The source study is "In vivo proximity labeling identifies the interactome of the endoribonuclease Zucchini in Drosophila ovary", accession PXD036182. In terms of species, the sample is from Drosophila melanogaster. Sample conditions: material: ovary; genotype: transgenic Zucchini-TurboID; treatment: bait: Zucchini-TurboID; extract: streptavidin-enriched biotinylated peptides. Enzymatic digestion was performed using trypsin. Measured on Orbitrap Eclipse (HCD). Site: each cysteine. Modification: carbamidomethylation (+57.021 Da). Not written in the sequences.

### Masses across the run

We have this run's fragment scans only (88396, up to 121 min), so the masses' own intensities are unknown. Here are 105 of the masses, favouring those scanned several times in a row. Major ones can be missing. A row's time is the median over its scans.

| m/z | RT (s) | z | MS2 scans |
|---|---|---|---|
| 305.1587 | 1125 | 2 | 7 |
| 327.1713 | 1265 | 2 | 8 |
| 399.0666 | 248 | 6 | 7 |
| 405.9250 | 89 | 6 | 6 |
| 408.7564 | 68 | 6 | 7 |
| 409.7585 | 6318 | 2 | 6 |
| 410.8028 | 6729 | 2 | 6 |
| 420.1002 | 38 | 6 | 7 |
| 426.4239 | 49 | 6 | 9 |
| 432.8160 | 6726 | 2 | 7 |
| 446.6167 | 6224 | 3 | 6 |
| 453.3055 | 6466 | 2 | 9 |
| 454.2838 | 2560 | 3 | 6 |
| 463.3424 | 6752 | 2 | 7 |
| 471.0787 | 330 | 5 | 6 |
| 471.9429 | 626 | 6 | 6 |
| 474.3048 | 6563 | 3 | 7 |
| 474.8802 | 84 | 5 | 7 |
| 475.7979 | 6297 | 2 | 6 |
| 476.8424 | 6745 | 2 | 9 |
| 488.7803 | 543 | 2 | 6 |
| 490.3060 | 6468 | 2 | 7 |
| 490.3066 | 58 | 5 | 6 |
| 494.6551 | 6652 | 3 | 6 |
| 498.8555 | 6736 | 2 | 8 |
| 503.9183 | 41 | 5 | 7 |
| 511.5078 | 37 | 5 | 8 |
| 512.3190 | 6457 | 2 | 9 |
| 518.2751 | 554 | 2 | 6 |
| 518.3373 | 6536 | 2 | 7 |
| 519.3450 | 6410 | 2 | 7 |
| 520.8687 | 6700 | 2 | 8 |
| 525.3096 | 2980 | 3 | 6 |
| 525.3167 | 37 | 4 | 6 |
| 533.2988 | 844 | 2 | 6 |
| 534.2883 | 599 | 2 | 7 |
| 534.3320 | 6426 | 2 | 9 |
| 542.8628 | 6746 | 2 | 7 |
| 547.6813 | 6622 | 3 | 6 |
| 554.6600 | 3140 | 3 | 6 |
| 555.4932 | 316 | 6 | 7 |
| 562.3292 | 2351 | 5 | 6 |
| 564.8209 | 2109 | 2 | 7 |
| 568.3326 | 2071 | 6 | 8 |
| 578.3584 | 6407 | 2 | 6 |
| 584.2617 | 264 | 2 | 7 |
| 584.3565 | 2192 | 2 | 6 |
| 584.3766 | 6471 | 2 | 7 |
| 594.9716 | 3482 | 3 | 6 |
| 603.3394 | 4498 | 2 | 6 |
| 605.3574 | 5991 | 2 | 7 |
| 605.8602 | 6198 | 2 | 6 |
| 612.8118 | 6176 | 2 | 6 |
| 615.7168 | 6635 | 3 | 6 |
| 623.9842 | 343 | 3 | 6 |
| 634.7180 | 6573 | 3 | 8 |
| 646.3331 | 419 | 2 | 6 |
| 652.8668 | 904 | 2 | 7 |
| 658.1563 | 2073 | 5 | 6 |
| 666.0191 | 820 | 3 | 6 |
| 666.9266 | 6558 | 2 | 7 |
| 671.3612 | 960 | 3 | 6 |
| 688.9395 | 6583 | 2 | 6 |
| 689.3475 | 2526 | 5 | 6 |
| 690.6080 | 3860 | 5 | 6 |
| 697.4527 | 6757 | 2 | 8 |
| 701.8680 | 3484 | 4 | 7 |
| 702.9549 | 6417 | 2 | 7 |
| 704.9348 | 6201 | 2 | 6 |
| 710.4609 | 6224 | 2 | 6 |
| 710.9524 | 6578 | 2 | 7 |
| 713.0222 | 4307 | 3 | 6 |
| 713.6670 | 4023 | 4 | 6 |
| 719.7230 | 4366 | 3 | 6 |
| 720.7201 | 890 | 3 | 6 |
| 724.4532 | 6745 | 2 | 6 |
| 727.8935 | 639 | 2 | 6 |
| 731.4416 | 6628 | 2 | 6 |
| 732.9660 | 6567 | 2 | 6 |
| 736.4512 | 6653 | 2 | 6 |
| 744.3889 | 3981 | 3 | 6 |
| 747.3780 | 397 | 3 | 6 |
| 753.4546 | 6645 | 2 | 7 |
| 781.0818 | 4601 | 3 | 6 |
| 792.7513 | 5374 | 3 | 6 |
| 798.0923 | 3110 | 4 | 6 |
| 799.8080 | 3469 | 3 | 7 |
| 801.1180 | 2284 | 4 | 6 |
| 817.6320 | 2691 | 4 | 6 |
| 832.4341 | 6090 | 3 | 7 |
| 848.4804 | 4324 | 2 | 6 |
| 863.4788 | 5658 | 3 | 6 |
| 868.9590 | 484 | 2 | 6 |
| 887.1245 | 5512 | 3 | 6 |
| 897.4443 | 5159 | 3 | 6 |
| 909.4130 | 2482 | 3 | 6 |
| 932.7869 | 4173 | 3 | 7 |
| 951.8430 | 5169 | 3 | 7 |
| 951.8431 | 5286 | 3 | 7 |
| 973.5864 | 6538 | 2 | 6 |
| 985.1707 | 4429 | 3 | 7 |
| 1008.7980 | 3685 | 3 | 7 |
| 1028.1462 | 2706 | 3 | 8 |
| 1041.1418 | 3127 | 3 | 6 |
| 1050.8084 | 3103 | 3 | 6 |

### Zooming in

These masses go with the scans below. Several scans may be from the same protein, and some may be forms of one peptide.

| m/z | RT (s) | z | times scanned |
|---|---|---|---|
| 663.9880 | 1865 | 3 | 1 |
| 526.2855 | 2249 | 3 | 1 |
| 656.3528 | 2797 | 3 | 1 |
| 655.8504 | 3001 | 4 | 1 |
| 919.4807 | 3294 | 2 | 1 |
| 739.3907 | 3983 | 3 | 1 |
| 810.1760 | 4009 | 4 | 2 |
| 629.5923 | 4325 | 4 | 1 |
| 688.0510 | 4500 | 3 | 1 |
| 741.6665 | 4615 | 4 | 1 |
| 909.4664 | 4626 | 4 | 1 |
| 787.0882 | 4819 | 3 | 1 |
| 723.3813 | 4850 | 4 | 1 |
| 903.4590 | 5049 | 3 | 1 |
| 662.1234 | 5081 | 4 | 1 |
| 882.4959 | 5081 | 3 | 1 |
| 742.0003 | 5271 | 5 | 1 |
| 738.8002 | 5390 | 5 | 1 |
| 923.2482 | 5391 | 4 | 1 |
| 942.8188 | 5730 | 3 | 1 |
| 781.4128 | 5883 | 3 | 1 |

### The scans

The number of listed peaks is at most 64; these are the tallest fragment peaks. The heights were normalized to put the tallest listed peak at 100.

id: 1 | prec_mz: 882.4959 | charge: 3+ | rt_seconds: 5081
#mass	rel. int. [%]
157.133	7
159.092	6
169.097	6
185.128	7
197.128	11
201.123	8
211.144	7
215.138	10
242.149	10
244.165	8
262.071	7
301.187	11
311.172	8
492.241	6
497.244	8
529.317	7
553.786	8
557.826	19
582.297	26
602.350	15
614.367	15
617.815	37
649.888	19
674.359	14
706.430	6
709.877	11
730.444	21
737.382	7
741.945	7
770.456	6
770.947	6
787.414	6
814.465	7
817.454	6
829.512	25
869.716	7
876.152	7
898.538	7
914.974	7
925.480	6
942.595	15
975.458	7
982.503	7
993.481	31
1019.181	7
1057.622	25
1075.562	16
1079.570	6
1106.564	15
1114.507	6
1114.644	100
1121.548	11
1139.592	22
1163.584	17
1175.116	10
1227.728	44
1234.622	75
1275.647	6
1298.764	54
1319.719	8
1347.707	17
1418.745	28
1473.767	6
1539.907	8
Explained peaks:
  157.133 int(AI-CO)
  185.128 int(AI)
  197.128 int(TL-H2O)
  201.123 int(LS)
  215.138 int(TL)
  242.149 int(IGA)
  244.165 y2
  301.187 y3
  497.244 b9²⁺
  529.317 y10²⁺
  553.786 b10²⁺
  557.826 y11²⁺
  582.297 b11²⁺
  602.350 y6
  614.367 y12²⁺
  617.815 b12²⁺
  649.888 y13²⁺
  674.359 b13²⁺
  706.430 y14²⁺
  709.877 b14²⁺
  730.444 y7
  741.945 y15²⁺
  770.456 y16²⁺
  829.512 y8
  942.595 y9
  993.481 b9
  1057.622 y10
  1106.564 b10
  1114.644 y11
  1163.584 b11
  1227.728 y12
  1234.622 b12
  1298.764 y13
  1319.719 a13
  1347.707 b13
  1418.745 b14
  1539.907 y16
Best candidate: AEMARLSSFIGAIAIGDLVKSTLGPK
Confidence in the match: secure, 99%
Alternatives: none close

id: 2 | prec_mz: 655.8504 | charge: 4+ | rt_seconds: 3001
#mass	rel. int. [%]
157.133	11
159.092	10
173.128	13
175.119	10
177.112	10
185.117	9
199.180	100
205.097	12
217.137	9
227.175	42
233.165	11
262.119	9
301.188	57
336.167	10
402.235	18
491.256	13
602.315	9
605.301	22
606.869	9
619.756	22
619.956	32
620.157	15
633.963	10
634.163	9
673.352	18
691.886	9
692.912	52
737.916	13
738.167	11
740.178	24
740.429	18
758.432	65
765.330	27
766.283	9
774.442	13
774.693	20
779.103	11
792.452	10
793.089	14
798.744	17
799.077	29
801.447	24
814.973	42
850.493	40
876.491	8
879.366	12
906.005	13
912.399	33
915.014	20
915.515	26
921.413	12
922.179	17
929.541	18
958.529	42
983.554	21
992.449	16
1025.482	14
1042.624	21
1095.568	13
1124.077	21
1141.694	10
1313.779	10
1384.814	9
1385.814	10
Explained peaks:
  199.180 a2
  205.097 int(FG)
  227.175 b2
  262.119 int(FGG)
  301.188 y3
  402.235 y4
  602.315 y6
  606.869 y12²⁺
  673.352 y7
  692.912 y14²⁺
  758.432 y15²⁺
  798.744 y24³⁺
  799.077 y24³⁺+i
  801.447 y8
  814.973 y16²⁺
  850.493 y17²⁺
  906.005 y18-H2O²⁺
  915.014 y18²⁺
  915.515 y18²⁺+i
  921.413 b9
  929.541 y9
  958.529 y19²⁺
  992.449 b10
  1042.624 y10
  1095.568 y22²⁺
  1124.077 y23²⁺
  1141.694 y11
  1313.779 y13
  1384.814 y14
  1385.814 y14+i
Best candidate: IIFGGGCSEALMATAVLKKAAETPGK
Confidence in the match: secure, 99%
Alternatives: none close

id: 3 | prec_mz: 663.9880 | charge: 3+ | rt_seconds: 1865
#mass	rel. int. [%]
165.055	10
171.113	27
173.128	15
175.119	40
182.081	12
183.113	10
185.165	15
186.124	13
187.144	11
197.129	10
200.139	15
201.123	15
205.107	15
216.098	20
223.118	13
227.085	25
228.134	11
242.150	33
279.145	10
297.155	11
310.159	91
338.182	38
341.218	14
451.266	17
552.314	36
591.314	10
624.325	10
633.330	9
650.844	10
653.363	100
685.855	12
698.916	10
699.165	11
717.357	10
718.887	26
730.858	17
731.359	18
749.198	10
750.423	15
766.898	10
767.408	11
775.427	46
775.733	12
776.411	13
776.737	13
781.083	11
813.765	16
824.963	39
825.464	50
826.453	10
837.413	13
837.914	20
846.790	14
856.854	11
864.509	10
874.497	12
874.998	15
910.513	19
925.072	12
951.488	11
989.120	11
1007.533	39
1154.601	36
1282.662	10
Explained peaks:
  175.119 y1
  338.182 y2
  451.266 y3
  552.314 y4
  653.363 y5
  731.359 int(QFK(bio)T)
  1007.533 y6
  1154.601 y7
  1282.662 y8
Best candidate: NSQQSYQFK(bio)TTIYR
Confidence in the match: probable, 90%
Alternatives: none close

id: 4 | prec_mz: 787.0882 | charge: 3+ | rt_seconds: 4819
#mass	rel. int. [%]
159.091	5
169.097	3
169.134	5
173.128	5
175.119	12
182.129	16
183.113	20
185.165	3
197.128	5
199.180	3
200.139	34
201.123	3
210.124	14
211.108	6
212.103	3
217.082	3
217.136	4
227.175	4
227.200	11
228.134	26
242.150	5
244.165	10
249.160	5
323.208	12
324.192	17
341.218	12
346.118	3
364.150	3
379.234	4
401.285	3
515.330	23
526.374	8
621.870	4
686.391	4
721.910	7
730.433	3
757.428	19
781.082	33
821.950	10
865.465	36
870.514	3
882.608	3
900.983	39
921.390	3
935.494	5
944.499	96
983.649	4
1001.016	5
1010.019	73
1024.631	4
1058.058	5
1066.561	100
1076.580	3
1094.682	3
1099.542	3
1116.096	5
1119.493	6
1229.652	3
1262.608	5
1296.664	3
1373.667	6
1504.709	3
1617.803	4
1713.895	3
Explained peaks:
  175.119 y1
  199.180 int(IL-CO)
  200.139 a2
  210.124 b2-H2O
  211.108 b2-NH3
  217.082 int(SE)
  227.175 int(IL)
  228.134 b2
  323.208 b3-H2O
  324.192 b3-NH3
  341.218 b3
  401.285 y3
  515.330 y4
  621.870 y10²⁺
  686.391 y11²⁺
  721.910 y12²⁺
  757.428 y13²⁺
  781.082 precursor-H2O³⁺
  821.950 y14²⁺
  900.983 y16²⁺
  935.494 y17-H2O²⁺
  944.499 y17²⁺
  1001.016 y18-H2O²⁺
  1010.019 y18²⁺
  1058.058 y19-NH3²⁺
  1066.561 y19²⁺
  1116.096 y20²⁺
Best candidate: QVLMSASEAAEMILRVDNIIR
Confidence in the match: secure, 99%
Alternatives: none close

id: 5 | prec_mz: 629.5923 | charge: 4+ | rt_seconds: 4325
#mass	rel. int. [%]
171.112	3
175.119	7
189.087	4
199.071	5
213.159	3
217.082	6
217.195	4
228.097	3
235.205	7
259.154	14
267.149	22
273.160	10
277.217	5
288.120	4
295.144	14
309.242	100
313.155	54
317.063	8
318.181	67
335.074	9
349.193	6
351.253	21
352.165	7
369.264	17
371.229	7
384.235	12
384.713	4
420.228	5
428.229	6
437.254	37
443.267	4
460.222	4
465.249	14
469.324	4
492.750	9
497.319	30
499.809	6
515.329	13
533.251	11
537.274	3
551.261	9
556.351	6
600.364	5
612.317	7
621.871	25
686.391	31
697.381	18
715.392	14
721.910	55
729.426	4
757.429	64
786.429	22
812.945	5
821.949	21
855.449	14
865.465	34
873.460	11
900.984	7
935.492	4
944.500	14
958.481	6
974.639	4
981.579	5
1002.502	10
Relative to scan 4, the neutral mass is about 156.10 Da heavier. Recurring here: that scan's y4, y10²⁺, y11²⁺, y12²⁺, y13²⁺, y14²⁺, y16²⁺ and y17²⁺. Shifted by that mass: scan 4's b2 to 384.235 (b3 here), b3 to 497.319 (b4 here).
Explained peaks:
  175.119 y1
  189.087 int(SE-CO)
  199.071 int(SE-H2O)
  213.159 int(VL)
  217.082 int(SE)
  288.120 int(ASE)
  349.193 b6-H2O²⁺
  384.235 b3
  384.713 b7-H2O²⁺
  428.229 b8-H2O²⁺
  443.267 y7²⁺
  469.324 a4
  492.750 b9-H2O²⁺
  497.319 b4
  499.809 y8²⁺
  515.329 y4
  537.274 b10²⁺
  556.351 y9²⁺
  621.871 y10²⁺
  686.391 y11²⁺
  697.381 b6-H2O
  715.392 b6
  721.910 y12²⁺
  729.426 y6
  757.429 y13²⁺
  786.429 b7
  812.945 y14-H2O²⁺
  821.949 y14²⁺
  855.449 b8-H2O
  865.465 y15²⁺
  873.460 b8
  900.984 y16²⁺
  935.492 y17-H2O²⁺
  944.500 y17²⁺
  981.579 y8-NH3
  1002.502 b9
Best candidate: RQVLMSASEAAEMILRVDNIIR
Confidence in the match: secure, 99%
Alternatives: none close

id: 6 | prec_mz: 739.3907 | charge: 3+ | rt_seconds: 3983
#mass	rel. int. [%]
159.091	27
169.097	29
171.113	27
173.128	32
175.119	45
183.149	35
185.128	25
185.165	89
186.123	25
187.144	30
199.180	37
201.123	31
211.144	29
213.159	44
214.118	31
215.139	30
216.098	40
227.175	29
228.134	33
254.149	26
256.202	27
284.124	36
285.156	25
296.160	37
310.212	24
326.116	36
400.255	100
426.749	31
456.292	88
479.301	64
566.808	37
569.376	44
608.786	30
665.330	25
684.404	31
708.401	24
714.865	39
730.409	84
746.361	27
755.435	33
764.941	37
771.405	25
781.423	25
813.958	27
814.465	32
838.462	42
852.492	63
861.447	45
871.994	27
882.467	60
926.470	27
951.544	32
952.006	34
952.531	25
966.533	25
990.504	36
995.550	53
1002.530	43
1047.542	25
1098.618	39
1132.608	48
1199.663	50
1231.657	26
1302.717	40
Explained peaks:
  813.958 y14²⁺
  814.465 y14²⁺+i
  838.462 y7
  951.544 y8
  1098.618 y9
  1199.663 y10
Best candidate: DGMNGIVTNLTFLVAEKYTK at M+2
Confidence in the match: probable, 90%
Alternatives: none close

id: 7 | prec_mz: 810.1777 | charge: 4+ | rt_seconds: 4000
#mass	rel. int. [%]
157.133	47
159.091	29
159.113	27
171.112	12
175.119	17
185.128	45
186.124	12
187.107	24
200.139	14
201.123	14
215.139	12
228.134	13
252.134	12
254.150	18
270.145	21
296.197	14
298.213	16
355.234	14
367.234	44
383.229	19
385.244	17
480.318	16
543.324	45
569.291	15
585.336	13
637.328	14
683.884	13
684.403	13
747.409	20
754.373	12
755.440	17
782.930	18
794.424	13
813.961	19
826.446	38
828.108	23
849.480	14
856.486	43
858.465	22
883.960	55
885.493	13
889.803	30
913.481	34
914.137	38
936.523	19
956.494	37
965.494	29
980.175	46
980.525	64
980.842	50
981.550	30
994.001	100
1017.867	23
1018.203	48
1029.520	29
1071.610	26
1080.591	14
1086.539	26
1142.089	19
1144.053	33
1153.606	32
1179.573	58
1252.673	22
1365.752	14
Explained peaks:
  157.133 a2
  185.128 b2
  186.124 y2-H2O
  187.107 y2-NH3
  201.123 int(LS)
  252.134 int(PTA-H2O)
  270.145 int(PTA)
  298.213 b3
  367.234 b4-H2O
  383.229 int(LPTA)
  385.244 b4
  480.318 b5-H2O
  569.291 int(PTAIAD)
  747.409 y14²⁺
  782.930 y15²⁺
  826.446 y16²⁺
  883.960 y17²⁺
  956.494 y18-H2O²⁺
  965.494 y18²⁺
  994.001 y19²⁺
  1029.520 y20²⁺
  1086.539 y21²⁺
  1144.053 y22²⁺
  1153.606 y11
  1179.573 y23²⁺
  1252.673 y12
  1365.752 y13
Best candidate: ALLSLPTAIADNAGYDSAQLVSELRAGHAQGK
Confidence in the match: secure, 99%
Alternatives: none close

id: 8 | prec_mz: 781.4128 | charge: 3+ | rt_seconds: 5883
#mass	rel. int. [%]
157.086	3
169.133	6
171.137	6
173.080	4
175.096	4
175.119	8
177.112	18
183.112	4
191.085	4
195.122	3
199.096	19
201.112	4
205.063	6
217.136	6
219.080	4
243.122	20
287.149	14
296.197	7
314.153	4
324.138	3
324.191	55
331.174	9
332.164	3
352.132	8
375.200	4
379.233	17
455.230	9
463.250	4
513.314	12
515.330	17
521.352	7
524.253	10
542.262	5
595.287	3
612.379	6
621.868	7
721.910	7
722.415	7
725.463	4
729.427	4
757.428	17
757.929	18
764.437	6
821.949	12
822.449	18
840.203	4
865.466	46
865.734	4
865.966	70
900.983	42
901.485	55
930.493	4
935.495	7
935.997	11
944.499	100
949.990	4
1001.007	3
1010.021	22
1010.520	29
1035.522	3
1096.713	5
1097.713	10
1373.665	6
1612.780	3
Relative to scan 4, the neutral mass is about 17.03 Da lighter. Recurring here: that scan's y4, y10²⁺, y12²⁺, y13²⁺, y14²⁺, y16²⁺, y17²⁺ and y18²⁺. Shifted by that mass: that scan's b3 to 324.191.
Explained peaks:
  175.119 y1
  183.112 a2
  191.085 int(MS-CO)
  219.080 int(MS)
  296.197 a3
  314.153 int(LMS-H2O)
  324.191 b3
  332.164 int(LMS)
  455.230 b4
  515.330 y4
  524.253 b5-H2O
  542.262 b5
  595.287 b6-H2O
  621.868 y10²⁺
  721.910 y12²⁺
  722.415 y12²⁺+i
  729.427 y6
  757.428 y13²⁺
  757.929 y13²⁺+i
  821.949 y14²⁺
  822.449 y14²⁺+i
  865.466 y15²⁺
  865.966 y15²⁺+i
  900.983 y16²⁺
  901.485 y16²⁺+i
  935.495 y17-H2O²⁺
  935.997 y17-H2O²⁺+i
  944.499 y17²⁺
  1001.007 y18-H2O²⁺
  1010.021 y18²⁺
  1010.520 y18²⁺+i
Best candidate: (pyro)-QVLMSASEAAEMILRVDNIIR
Confidence in the match: secure, 99%
Alternatives: none close

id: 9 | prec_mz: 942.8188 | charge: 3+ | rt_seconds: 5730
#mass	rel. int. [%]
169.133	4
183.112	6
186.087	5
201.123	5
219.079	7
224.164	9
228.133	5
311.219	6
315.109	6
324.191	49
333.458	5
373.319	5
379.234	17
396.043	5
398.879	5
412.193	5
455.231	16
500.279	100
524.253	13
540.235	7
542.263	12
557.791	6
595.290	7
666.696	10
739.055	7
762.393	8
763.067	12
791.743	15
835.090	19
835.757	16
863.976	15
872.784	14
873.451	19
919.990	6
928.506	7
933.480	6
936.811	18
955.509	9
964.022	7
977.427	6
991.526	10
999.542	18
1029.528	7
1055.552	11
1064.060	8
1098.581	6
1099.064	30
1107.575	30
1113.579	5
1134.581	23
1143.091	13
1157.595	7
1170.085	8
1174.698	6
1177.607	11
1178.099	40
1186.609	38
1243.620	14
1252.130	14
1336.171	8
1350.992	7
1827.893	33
Compared with scan 8, this peptide measures about 484.22 Da heavier. Shared peaks include scan 8's b3, b4 and b5. Shifted by that mass, divided by the ion's charge: that scan's y4 to 999.542 (y8 here), y10²⁺ to 863.976 (y14²⁺ here), y12²⁺ to 964.022 (y16²⁺ here), y14²⁺ to 1064.060 (y18²⁺ here), y15²⁺ to 1107.575 (y19²⁺ here).
Explained peaks:
  183.112 a2
  219.079 int(MS)
  228.133 int(NI)
  324.191 b3
  455.231 b4
  500.279 y8²⁺
  524.253 b5-H2O
  542.263 b5
  557.791 y9²⁺
  595.290 b6-H2O
  835.090 y22³⁺
  863.976 y14²⁺
  872.784 y23³⁺
  919.990 y15-NH3²⁺
  928.506 y15²⁺
  936.811 precursor-H2O³⁺
  955.509 y16-NH3²⁺
  964.022 y16²⁺
  999.542 y8
  1055.552 y18-NH3²⁺
  1064.060 y18²⁺
  1099.064 y19-NH3²⁺
  1107.575 y19²⁺
  1134.581 y20-NH3²⁺
  1143.091 y20²⁺
  1177.607 y21-H2O²⁺
  1178.099 y21-NH3²⁺
  1186.609 y21²⁺
  1243.620 y22-NH3²⁺
  1252.130 y22²⁺
  1827.893 b17
Best candidate: (pyro)-QVLMSASEAAEMILRVDNIIRCAPR
Confidence in the match: probable, 90%
Alternatives: none close

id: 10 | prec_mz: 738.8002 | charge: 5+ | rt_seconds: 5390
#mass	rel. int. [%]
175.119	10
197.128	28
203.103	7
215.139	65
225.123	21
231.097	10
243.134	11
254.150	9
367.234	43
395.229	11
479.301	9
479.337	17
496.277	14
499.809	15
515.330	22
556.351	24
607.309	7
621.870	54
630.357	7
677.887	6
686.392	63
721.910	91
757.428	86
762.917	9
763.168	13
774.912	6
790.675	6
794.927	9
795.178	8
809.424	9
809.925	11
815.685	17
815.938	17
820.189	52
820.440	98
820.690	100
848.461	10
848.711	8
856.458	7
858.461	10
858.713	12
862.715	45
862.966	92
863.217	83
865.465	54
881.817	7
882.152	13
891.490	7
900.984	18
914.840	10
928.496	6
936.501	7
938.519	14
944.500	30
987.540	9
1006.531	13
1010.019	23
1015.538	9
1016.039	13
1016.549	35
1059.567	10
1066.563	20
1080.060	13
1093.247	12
Compared with scan 5, the neutral mass is about 1174.62 Da heavier. The peaks in common include scan 5's y9²⁺, y10²⁺, y11²⁺, y12²⁺, y13²⁺, y15²⁺, y16²⁺ and y17²⁺.
Explained peaks:
  175.119 y1
  203.103 int(TE-CO)
  215.139 a2
  225.123 b2-H2O
  231.097 int(TE)
  243.134 b2
  395.229 b4-H2O
  496.277 b5-H2O
  499.809 y8²⁺
  515.330 y4
  556.351 y9²⁺
  621.870 y10²⁺
  630.357 y5
  686.392 y11²⁺
  721.910 y12²⁺
  757.428 y13²⁺
  856.458 y15-H2O²⁺
  865.465 y15²⁺
  881.817 y23³⁺
  882.152 y23³⁺+i
  900.984 y16²⁺
  914.840 y24³⁺
  936.501 b17-H2O²⁺
  938.519 y25³⁺
  944.500 y17²⁺
  987.540 y26³⁺
  1010.019 y18²⁺
  1015.538 b19-H2O²⁺
  1016.039 b19-NH3²⁺
  1016.549 y27³⁺
  1059.567 y28³⁺
  1066.563 y19²⁺
  1080.060 b20-H2O²⁺
  1093.247 y29³⁺
Best candidate: ELGITESFAVKRQVLMSASEAAEMILRVDNIIR
Confidence in the match: secure, 99%
Alternatives: none close

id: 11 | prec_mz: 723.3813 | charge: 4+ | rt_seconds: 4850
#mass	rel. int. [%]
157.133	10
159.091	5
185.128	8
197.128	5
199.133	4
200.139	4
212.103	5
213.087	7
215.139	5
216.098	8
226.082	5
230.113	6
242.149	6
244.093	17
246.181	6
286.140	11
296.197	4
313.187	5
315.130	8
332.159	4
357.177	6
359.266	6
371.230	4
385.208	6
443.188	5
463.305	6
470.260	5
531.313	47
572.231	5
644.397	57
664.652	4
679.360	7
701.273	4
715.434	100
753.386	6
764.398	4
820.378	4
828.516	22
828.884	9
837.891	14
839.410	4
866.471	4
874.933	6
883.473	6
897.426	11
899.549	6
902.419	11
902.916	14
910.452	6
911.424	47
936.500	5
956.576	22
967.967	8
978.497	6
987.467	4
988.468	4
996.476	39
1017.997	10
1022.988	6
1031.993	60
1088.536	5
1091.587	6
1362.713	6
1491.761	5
Explained peaks:
  157.133 int(AI-CO)
  185.128 int(AI)
  200.139 int(KA)
  216.098 a2
  226.082 b2-H2O
  242.149 int(IGA)
  244.093 b2
  246.181 y2
  286.140 int(IGD)
  313.187 int(GAIA)
  315.130 b3
  357.177 int(AIGD)
  359.266 y3
  385.208 int(GDLV)
  443.188 b4
  531.313 y5
  572.231 b5
  644.397 y6
  664.652 b18³⁺
  701.273 b6
  715.434 y7
  828.516 y8
  828.884 b15-H2O²⁺
  837.891 b15²⁺
  899.549 y9
  902.419 b16-H2O²⁺
  902.916 b16-NH3²⁺
  911.424 b16²⁺
  956.576 y10
  967.967 b17²⁺
  987.467 b18-H2O²⁺
  996.476 b18²⁺
  1022.988 b19-H2O²⁺
  1031.993 b19²⁺
  1088.536 b20²⁺
Best candidate: NEAQEEKAEMARLSSFIGAIAIGDLVK
Confidence in the match: secure, 99%
Alternatives: none close

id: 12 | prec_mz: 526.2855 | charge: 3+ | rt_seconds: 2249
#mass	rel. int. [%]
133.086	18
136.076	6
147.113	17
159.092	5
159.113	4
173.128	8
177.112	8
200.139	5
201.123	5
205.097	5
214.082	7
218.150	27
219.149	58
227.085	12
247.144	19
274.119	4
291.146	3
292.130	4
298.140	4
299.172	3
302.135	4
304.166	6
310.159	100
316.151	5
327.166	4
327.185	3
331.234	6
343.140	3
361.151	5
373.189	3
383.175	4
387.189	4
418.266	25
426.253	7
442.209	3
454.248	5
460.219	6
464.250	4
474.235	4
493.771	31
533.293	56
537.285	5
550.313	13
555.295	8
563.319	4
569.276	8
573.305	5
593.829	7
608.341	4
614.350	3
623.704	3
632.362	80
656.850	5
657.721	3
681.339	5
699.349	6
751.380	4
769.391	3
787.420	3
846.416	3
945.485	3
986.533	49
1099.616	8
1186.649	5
Explained peaks:
  147.113 y1
  200.139 y2-H2O
  201.123 y2-NH3
  205.097 int(FG)
  218.150 y2
  219.149 a2
  247.144 b2
  274.119 int(FGS-H2O)
  292.130 int(FGS)
  298.140 int(DSL-H2O)
  302.135 int(VDS)
  304.166 b3
  316.151 int(DSL)
  331.234 y3
  373.189 b4-H2O
  387.189 int(DSLA)
  418.266 y4
  426.253 int(K(bio)V-CO)
  454.248 int(K(bio)V)
  460.219 b5-H2O
  493.771 y7²⁺
  533.293 y5
  537.285 int(SIK(bio)-H2O)
  550.313 y8²⁺
  555.295 int(SIK(bio))
  569.276 int(K(bio)VD)
  573.305 b6-H2O
  593.829 y9²⁺
  614.350 y6-H2O
  632.362 y6
  656.850 y11-H2O²⁺
  945.485 b7
  986.533 y7
  1099.616 y8
  1186.649 y9
Best candidate: VFGSSIK(bio)VDSLAK
Confidence in the match: probable, 90%
Alternatives: none close

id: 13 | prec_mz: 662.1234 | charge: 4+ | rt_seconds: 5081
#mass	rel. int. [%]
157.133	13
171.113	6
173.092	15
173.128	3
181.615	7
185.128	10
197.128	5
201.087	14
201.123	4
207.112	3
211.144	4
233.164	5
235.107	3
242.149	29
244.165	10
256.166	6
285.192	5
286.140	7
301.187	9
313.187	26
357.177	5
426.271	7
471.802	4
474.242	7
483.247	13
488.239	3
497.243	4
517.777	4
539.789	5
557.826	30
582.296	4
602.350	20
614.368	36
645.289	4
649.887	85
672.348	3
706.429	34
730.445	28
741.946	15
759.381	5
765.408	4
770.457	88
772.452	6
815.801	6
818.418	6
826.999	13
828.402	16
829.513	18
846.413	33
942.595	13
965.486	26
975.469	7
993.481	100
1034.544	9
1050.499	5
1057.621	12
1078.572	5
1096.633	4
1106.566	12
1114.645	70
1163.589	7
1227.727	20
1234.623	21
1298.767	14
Same neutral mass as scan 1, at another charge and at about the same time. Recurring here: that scan's y11²⁺, y12, y12²⁺, y13, y13²⁺, y14²⁺, y15²⁺ and y16²⁺.
Explained peaks:
  157.133 int(AI-CO)
  171.113 int(IG)
  173.092 a2
  173.128 int(LS-CO)
  185.128 int(AI)
  201.087 b2
  201.123 int(LS)
  207.112 int(SF-CO)
  235.107 int(SF)
  242.149 int(IGA)
  244.165 y2
  256.166 int(AIA)
  286.140 int(IGD)
  301.187 y3
  313.187 int(GAIA)
  357.177 int(AIGD)
  471.802 y9²⁺
  488.239 b9-H2O²⁺
  497.243 b9²⁺
  557.826 y11²⁺
  582.296 b11²⁺
  602.350 y6
  614.368 y12²⁺
  649.887 y13²⁺
  672.348 b6
  706.429 y14²⁺
  730.445 y7
  741.946 y15²⁺
  759.381 b7
  770.457 y16²⁺
  815.801 y24³⁺
  818.418 a8
  826.999 y17²⁺
  828.402 b8-H2O
  829.513 y8
  846.413 b8
  942.595 y9
  965.486 a9
  975.469 b9-H2O
  993.481 b9
  1057.621 y10
  1078.572 a10
  1096.633 y11-H2O
  1106.566 b10
  1114.645 y11
  1163.589 b11
  1227.727 y12
  1234.623 b12
  1298.767 y13
Best candidate: AEMARLSSFIGAIAIGDLVKSTLGPK
Confidence in the match: secure, 99%
Alternatives: none close

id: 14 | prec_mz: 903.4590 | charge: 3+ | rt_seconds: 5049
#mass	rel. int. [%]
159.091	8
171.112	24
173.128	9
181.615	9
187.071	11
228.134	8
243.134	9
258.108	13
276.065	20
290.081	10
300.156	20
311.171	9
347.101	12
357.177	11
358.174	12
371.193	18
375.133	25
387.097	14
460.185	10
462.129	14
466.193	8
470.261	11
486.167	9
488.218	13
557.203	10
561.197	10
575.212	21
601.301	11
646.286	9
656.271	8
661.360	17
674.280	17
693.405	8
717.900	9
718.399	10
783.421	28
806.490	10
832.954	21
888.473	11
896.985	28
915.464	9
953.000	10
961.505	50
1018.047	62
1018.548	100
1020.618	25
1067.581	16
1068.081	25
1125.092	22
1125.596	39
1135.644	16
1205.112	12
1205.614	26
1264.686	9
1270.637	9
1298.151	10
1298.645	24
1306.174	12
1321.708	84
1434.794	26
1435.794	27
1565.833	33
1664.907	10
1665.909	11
Explained peaks:
  171.112 b2
  187.071 int(GE)
  228.134 int(QV)
  243.134 int(IE)
  258.108 int(EQ)
  276.065 int(CD)
  290.081 int(EC)
  300.156 b3
  347.101 int(GEC)
  357.177 int(EQV)
  371.193 int(IEQ)
  375.133 int(CDV)
  460.185 b4
  462.129 int(GECD)
  470.261 int(VIEQ)
  488.218 int(CDVI)
  557.203 b5-H2O
  575.212 b5
  646.286 a6
  656.271 b6-H2O
  661.360 y12²⁺
  674.280 b6
  693.405 y6
  717.900 y13²⁺
  718.399 y13²⁺+i
  783.421 y14²⁺
  806.490 y7
  832.954 y15²⁺
  888.473 y16-NH3²⁺
  896.985 y16²⁺
  953.000 y17-NH3²⁺
  961.505 y17²⁺
  1018.047 y18²⁺
  1018.548 y18²⁺+i
  1020.618 y9
  1067.581 y19²⁺
  1068.081 y19²⁺+i
  1125.092 y20²⁺
  1125.596 y20²⁺+i
  1135.644 y10
  1205.112 y21²⁺
  1205.614 y21²⁺+i
  1264.686 y11
  1298.151 y23²⁺
  1298.645 y23²⁺+i
  1321.708 y12
  1434.794 y13
  1435.794 y13+i
  1565.833 y14
  1664.907 y15
  1665.909 y15+i
Best candidate: LGECDVIEQVMIGEDTLLRFSGVK
Confidence in the match: secure, 99%
Alternatives: none close

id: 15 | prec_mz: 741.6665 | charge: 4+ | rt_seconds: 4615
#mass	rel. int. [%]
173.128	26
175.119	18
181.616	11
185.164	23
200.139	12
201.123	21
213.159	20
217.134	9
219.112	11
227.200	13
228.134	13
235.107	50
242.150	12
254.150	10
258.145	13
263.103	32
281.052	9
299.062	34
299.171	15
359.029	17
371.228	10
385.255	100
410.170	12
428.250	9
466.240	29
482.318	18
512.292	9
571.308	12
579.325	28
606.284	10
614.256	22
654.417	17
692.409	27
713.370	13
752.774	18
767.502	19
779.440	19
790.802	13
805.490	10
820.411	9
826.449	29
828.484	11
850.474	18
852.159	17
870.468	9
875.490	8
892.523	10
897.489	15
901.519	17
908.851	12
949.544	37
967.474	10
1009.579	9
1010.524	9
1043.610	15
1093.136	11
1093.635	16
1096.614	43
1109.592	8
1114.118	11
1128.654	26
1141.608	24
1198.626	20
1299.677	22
Explained peaks:
  235.107 a2
  263.103 b2
  410.170 b3
  692.409 y13-NH3²⁺
  752.774 y21³⁺
  828.484 y23³⁺
  852.159 y24³⁺
  892.523 y16-NH3²⁺
  1043.610 y19²⁺
  1093.136 y20²⁺
  1093.635 y20²⁺+i
  1128.654 y21²⁺
Best candidate: DFFANLAVDAVMRLKGSGELKSIQIIK
Confidence in the match: uncertain, 60%
Alternatives: none close

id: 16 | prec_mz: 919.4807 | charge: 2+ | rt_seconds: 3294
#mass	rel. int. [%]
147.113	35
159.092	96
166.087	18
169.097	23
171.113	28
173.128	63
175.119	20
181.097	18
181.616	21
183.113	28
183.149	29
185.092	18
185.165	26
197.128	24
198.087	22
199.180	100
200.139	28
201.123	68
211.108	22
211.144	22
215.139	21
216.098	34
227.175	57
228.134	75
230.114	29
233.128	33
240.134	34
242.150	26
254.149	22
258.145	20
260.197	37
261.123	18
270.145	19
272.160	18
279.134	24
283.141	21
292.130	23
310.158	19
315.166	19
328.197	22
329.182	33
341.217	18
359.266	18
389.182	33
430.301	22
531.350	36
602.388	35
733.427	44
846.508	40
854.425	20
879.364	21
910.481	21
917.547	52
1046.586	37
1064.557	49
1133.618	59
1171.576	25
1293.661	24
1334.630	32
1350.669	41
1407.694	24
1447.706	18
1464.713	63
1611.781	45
Against scan 2, this peptide measures about 782.43 Da lighter. Recurring here: that scan's b2. Shifted by that mass: scan 2's y9 to 147.113 (y1 here), y10 to 260.197 (y2 here), y11 to 359.266 (y3 here), y13 to 531.350 (y5 here), y14 to 602.388 (y6 here).
Explained peaks:
  147.113 y1
  199.180 a2
  227.175 b2
  254.149 int(TAV-H2O)
  260.197 y2
  272.160 int(TAV)
  359.266 y3
  430.301 y4
  531.350 y5
  602.388 y6
  733.427 y7
  846.508 y8
  854.425 y17-NH3²⁺
  910.481 precursor-H2O²⁺
  917.547 y9
  1046.586 y10
  1133.618 y11
  1293.661 y12
  1350.669 y13
  1407.694 y14
  1447.706 y15-NH3
  1464.713 y15
  1611.781 y16
Best candidate: IIFGGGCSEALMATAVLK
Confidence in the match: secure, 99%
Alternatives: none close

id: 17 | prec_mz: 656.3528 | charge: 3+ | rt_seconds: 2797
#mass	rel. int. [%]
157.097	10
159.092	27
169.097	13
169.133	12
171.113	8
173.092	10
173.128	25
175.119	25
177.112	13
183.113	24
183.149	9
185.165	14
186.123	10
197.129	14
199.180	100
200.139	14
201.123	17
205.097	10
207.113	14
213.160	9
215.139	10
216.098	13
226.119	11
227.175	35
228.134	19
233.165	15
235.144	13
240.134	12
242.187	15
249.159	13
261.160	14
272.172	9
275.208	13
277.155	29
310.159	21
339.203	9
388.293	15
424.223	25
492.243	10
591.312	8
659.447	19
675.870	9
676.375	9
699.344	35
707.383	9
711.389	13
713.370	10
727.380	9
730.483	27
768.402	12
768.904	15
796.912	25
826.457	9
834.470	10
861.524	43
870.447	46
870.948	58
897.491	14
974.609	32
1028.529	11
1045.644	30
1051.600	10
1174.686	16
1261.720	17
Explained peaks:
  199.180 a2
  227.175 b2
  275.208 y2
  388.293 y3
  659.447 y6
  730.483 y7
  768.402 y15²⁺
  768.904 y15²⁺+i
  796.912 y16²⁺
  861.524 y8
  870.447 y17²⁺
  870.948 y17²⁺+i
  974.609 y9
  1045.644 y10
  1174.686 y11
  1261.720 y12
Best candidate: IIFGGGCSEALMATAVLKK at M+1
Confidence in the match: probable, 90%
Alternatives: none close

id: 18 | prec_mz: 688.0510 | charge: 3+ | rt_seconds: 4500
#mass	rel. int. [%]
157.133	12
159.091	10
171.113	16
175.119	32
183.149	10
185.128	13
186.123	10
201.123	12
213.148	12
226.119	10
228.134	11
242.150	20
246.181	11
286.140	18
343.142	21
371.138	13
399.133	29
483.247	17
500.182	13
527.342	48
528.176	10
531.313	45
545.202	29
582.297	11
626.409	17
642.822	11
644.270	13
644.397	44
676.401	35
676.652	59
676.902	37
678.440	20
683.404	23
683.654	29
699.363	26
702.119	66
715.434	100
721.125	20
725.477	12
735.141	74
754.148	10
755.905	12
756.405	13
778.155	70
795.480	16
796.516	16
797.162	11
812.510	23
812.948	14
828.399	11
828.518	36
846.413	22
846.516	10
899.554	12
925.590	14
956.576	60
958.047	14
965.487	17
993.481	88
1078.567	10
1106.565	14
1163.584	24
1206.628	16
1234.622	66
Relative to scan 13, the neutral mass is about 583.33 Da lighter. Shared peaks include scan 13's b8, b9, b10, b11, b11²⁺ and b12. Moved by the same mass: that scan's y8 to 246.181 (y2 here), y11 to 531.313 (y5 here), y12 to 644.397 (y6 here), y13 to 715.434 (y7 here).
Explained peaks:
  242.150 int(IGA)
  246.181 y2
  286.140 int(IGD)
  531.313 y5
  582.297 b11²⁺
  644.397 y6
  715.434 y7
  828.399 b8-H2O
  828.518 y8
  846.413 b8
  899.554 y9
  956.576 y10
  965.487 a9
  993.481 b9
  1078.567 a10
  1106.565 b10
  1163.584 b11
  1206.628 a12
  1234.622 b12
Best candidate: AEMARLSSFIGAIAIGDLVK
Confidence in the match: probable, 90%
Alternatives: none close

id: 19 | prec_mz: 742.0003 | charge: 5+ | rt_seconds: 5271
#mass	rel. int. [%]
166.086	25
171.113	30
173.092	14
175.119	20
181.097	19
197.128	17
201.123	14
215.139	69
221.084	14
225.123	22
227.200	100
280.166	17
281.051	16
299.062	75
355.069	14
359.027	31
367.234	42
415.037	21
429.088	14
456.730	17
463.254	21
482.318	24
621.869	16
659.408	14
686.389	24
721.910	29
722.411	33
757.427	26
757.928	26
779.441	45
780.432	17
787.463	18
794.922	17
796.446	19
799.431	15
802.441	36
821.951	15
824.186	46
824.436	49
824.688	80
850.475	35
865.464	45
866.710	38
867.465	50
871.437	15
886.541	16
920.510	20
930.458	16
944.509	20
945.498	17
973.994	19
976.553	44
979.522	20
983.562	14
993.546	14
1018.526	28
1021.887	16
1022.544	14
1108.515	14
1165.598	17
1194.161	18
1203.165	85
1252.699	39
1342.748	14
Relative to scan 10, the neutral mass is about 16.00 Da heavier. Recurring here: that scan's y1, y10²⁺, y11²⁺, y12²⁺, y13²⁺, y15²⁺ and y17²⁺. Shifted by that mass, divided by the ion's charge: that scan's y27³⁺ to 1021.887.
Explained peaks:
  175.119 y1
  215.139 a2
  225.123 b2-H2O
  621.869 y10²⁺
  686.389 y11²⁺
  721.910 y12²⁺
  722.411 y12²⁺+i
  757.427 y13²⁺
  757.928 y13²⁺+i
  821.951 y14²⁺
  865.464 y15²⁺
  930.458 b9-H2O
  944.509 y17²⁺
  1021.887 y27³⁺
Best candidate: ELGITESFAVKRQVLM(ox)SASEAAEMILRVDNIIR
Confidence in the match: probable, 90%
Alternatives: none close

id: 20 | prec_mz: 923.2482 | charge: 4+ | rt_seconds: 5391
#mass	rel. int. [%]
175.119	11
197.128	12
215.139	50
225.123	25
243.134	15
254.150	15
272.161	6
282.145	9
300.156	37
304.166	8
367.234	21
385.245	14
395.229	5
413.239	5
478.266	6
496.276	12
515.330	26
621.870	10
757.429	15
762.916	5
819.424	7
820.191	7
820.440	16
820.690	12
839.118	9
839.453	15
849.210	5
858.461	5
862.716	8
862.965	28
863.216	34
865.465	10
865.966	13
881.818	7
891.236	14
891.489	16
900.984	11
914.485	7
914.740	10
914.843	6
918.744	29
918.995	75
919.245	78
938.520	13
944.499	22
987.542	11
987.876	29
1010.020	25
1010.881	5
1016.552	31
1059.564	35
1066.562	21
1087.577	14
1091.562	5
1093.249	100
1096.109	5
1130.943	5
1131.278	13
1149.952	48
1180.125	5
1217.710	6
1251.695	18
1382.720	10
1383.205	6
The same neutral mass as scan 10, in a different charge state and at about the same time. Shared peaks include scan 10's y19²⁺, y23³⁺, y24³⁺, y25³⁺, y26³⁺, y27³⁺, y28³⁺ and y29³⁺.
Explained peaks:
  175.119 y1
  215.139 a2
  225.123 b2-H2O
  243.134 b2
  272.161 a3
  282.145 b3-H2O
  300.156 b3
  385.245 a4
  395.229 b4-H2O
  413.239 b4
  496.276 b5-H2O
  515.330 y4
  621.870 y10²⁺
  757.429 y13²⁺
  839.118 y22³⁺
  839.453 y22³⁺+i
  862.716 y31⁴⁺
  862.965 y31⁴⁺+i
  863.216 y31⁴⁺+2i
  865.465 y15²⁺
  865.966 y15²⁺+i
  881.818 y23³⁺
  900.984 y16²⁺
  914.843 y24³⁺
  918.744 precursor-H2O⁴⁺
  918.995 precursor-NH3⁴⁺
  919.245 precursor-NH3⁴⁺+i
  938.520 y25³⁺
  944.499 y17²⁺
  987.542 y26³⁺
  987.876 y26³⁺+i
  1010.020 y18²⁺
  1016.552 y27³⁺
  1059.564 y28³⁺
  1066.562 y19²⁺
  1093.249 y29³⁺
  1130.943 y30³⁺
  1131.278 y30³⁺+i
  1149.952 y31³⁺
  1180.125 y21²⁺
Best candidate: ELGITESFAVKRQVLMSASEAAEMILRVDNIIR
Confidence in the match: secure, 99%
Alternatives: none close

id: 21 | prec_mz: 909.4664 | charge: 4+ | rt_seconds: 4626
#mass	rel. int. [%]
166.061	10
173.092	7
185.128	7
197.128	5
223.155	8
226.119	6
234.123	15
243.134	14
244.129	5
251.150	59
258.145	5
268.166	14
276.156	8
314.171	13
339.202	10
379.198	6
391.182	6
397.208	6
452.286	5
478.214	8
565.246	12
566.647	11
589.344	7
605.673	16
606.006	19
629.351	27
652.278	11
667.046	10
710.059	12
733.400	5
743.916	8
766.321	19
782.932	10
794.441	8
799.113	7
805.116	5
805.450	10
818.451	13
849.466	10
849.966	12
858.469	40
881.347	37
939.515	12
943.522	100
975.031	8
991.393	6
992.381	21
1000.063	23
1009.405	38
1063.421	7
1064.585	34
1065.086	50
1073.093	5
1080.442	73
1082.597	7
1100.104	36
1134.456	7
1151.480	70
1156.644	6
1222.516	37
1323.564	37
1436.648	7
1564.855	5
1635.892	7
Explained peaks:
  173.092 int(AT)
  185.128 int(AL)
  223.155 a2
  226.119 int(PQ)
  243.134 int(LE)
  244.129 int(VSG)
  251.150 b2
  258.145 y2-H2O
  276.156 y2
  314.171 int(ALE)
  339.202 int(PQI)
  391.182 y3
  452.286 int(PQII)
  478.214 y4
  565.246 y5
  589.344 b5
  605.673 b16³⁺
  606.006 b16³⁺+i
  629.351 b17³⁺
  652.278 y6
  667.046 b18³⁺
  710.059 b19³⁺
  743.916 b13²⁺
  766.321 y7
  794.441 b14²⁺
  805.116 b22³⁺
  805.450 b22³⁺+i
  849.466 b15-H2O²⁺
  849.966 b15-H2O²⁺+i
  858.469 b15²⁺
  881.347 y8
  943.522 b17²⁺
  991.393 y9-H2O
  992.381 y9-NH3
  1000.063 b18²⁺
  1009.405 y9
  1063.421 y10-NH3
  1064.585 b19²⁺
  1065.086 b19²⁺+i
  1080.442 y10
  1100.104 b20²⁺
  1134.456 y11-NH3
  1151.480 y11
  1156.644 b21²⁺
  1222.516 y12
  1323.564 y13
  1436.648 y14
Best candidate: LHPQIIVSGWRQATQVALEALTAAAQDNSSSDEK
Confidence in the match: secure, 99%
Alternatives: none close

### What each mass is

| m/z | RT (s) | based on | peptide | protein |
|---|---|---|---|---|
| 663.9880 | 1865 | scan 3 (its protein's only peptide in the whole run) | NSQQSYQFK(bio)TTIYR | IntS3 (rests on one peptide) |
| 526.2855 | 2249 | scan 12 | VFGSSIK(bio)VDSLAK | CCT2 |
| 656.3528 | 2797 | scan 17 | IIFGGGCSEALMATAVLKK at M+1 | CCT2 |
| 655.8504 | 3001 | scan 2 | IIFGGGCSEALMATAVLKKAAETPGK | CCT2 |
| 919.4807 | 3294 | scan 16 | IIFGGGCSEALMATAVLK | CCT2 |
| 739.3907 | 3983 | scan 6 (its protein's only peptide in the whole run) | DGMNGIVTNLTFLVAEKYTK at M+2 | IntS3 (rests on one peptide) |
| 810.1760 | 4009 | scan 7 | ALLSLPTAIADNAGYDSAQLVSELRAGHAQGK | CCT2 |
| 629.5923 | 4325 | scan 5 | RQVLMSASEAAEMILRVDNIIR | CCT2 |
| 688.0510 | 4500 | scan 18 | AEMARLSSFIGAIAIGDLVK | CCT2 |
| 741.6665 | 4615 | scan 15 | DFFANLAVDAVMRLKGSGELKSIQIIK (uncertain) | CCT2, if the peptide is right |
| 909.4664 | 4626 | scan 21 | LHPQIIVSGWRQATQVALEALTAAAQDNSSSDEK | CCT2 |
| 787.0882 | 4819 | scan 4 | QVLMSASEAAEMILRVDNIIR | CCT2 |
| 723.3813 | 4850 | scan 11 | NEAQEEKAEMARLSSFIGAIAIGDLVK | CCT2 |
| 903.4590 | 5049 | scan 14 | LGECDVIEQVMIGEDTLLRFSGVK | CCT2 |
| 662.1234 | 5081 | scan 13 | AEMARLSSFIGAIAIGDLVKSTLGPK | CCT2 |
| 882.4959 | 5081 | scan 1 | AEMARLSSFIGAIAIGDLVKSTLGPK | CCT2 |
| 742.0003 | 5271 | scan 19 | ELGITESFAVKRQVLM(ox)SASEAAEMILRVDNIIR | CCT2 |
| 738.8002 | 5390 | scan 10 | ELGITESFAVKRQVLMSASEAAEMILRVDNIIR | CCT2 |
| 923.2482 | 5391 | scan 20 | ELGITESFAVKRQVLMSASEAAEMILRVDNIIR | CCT2 |
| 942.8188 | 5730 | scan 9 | (pyro)-QVLMSASEAAEMILRVDNIIRCAPR | CCT2 |
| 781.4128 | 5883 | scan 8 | (pyro)-QVLMSASEAAEMILRVDNIIR | CCT2 |

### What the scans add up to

- Scans 1, 2, 4, 5, 7, 8, 9, 10, 11, 12, 13, 14, 16, 17, 18, 19, 20 and 21: 14 peptides of T-complex protein 1 subunit beta (CCT2, Q9W392). These scans cover residues 13-45, 121-154, 251-263, 343-366, 406-431, 442-473 and 490-526 of its 535 residues. Scan 15 may belong here too.
- Scans 3 and 6: 2 peptides of Integrator complex subunit 3 (IntS3, Q7PLS8). These scans cover residues 95-114 and 712-725 of its 1068 residues.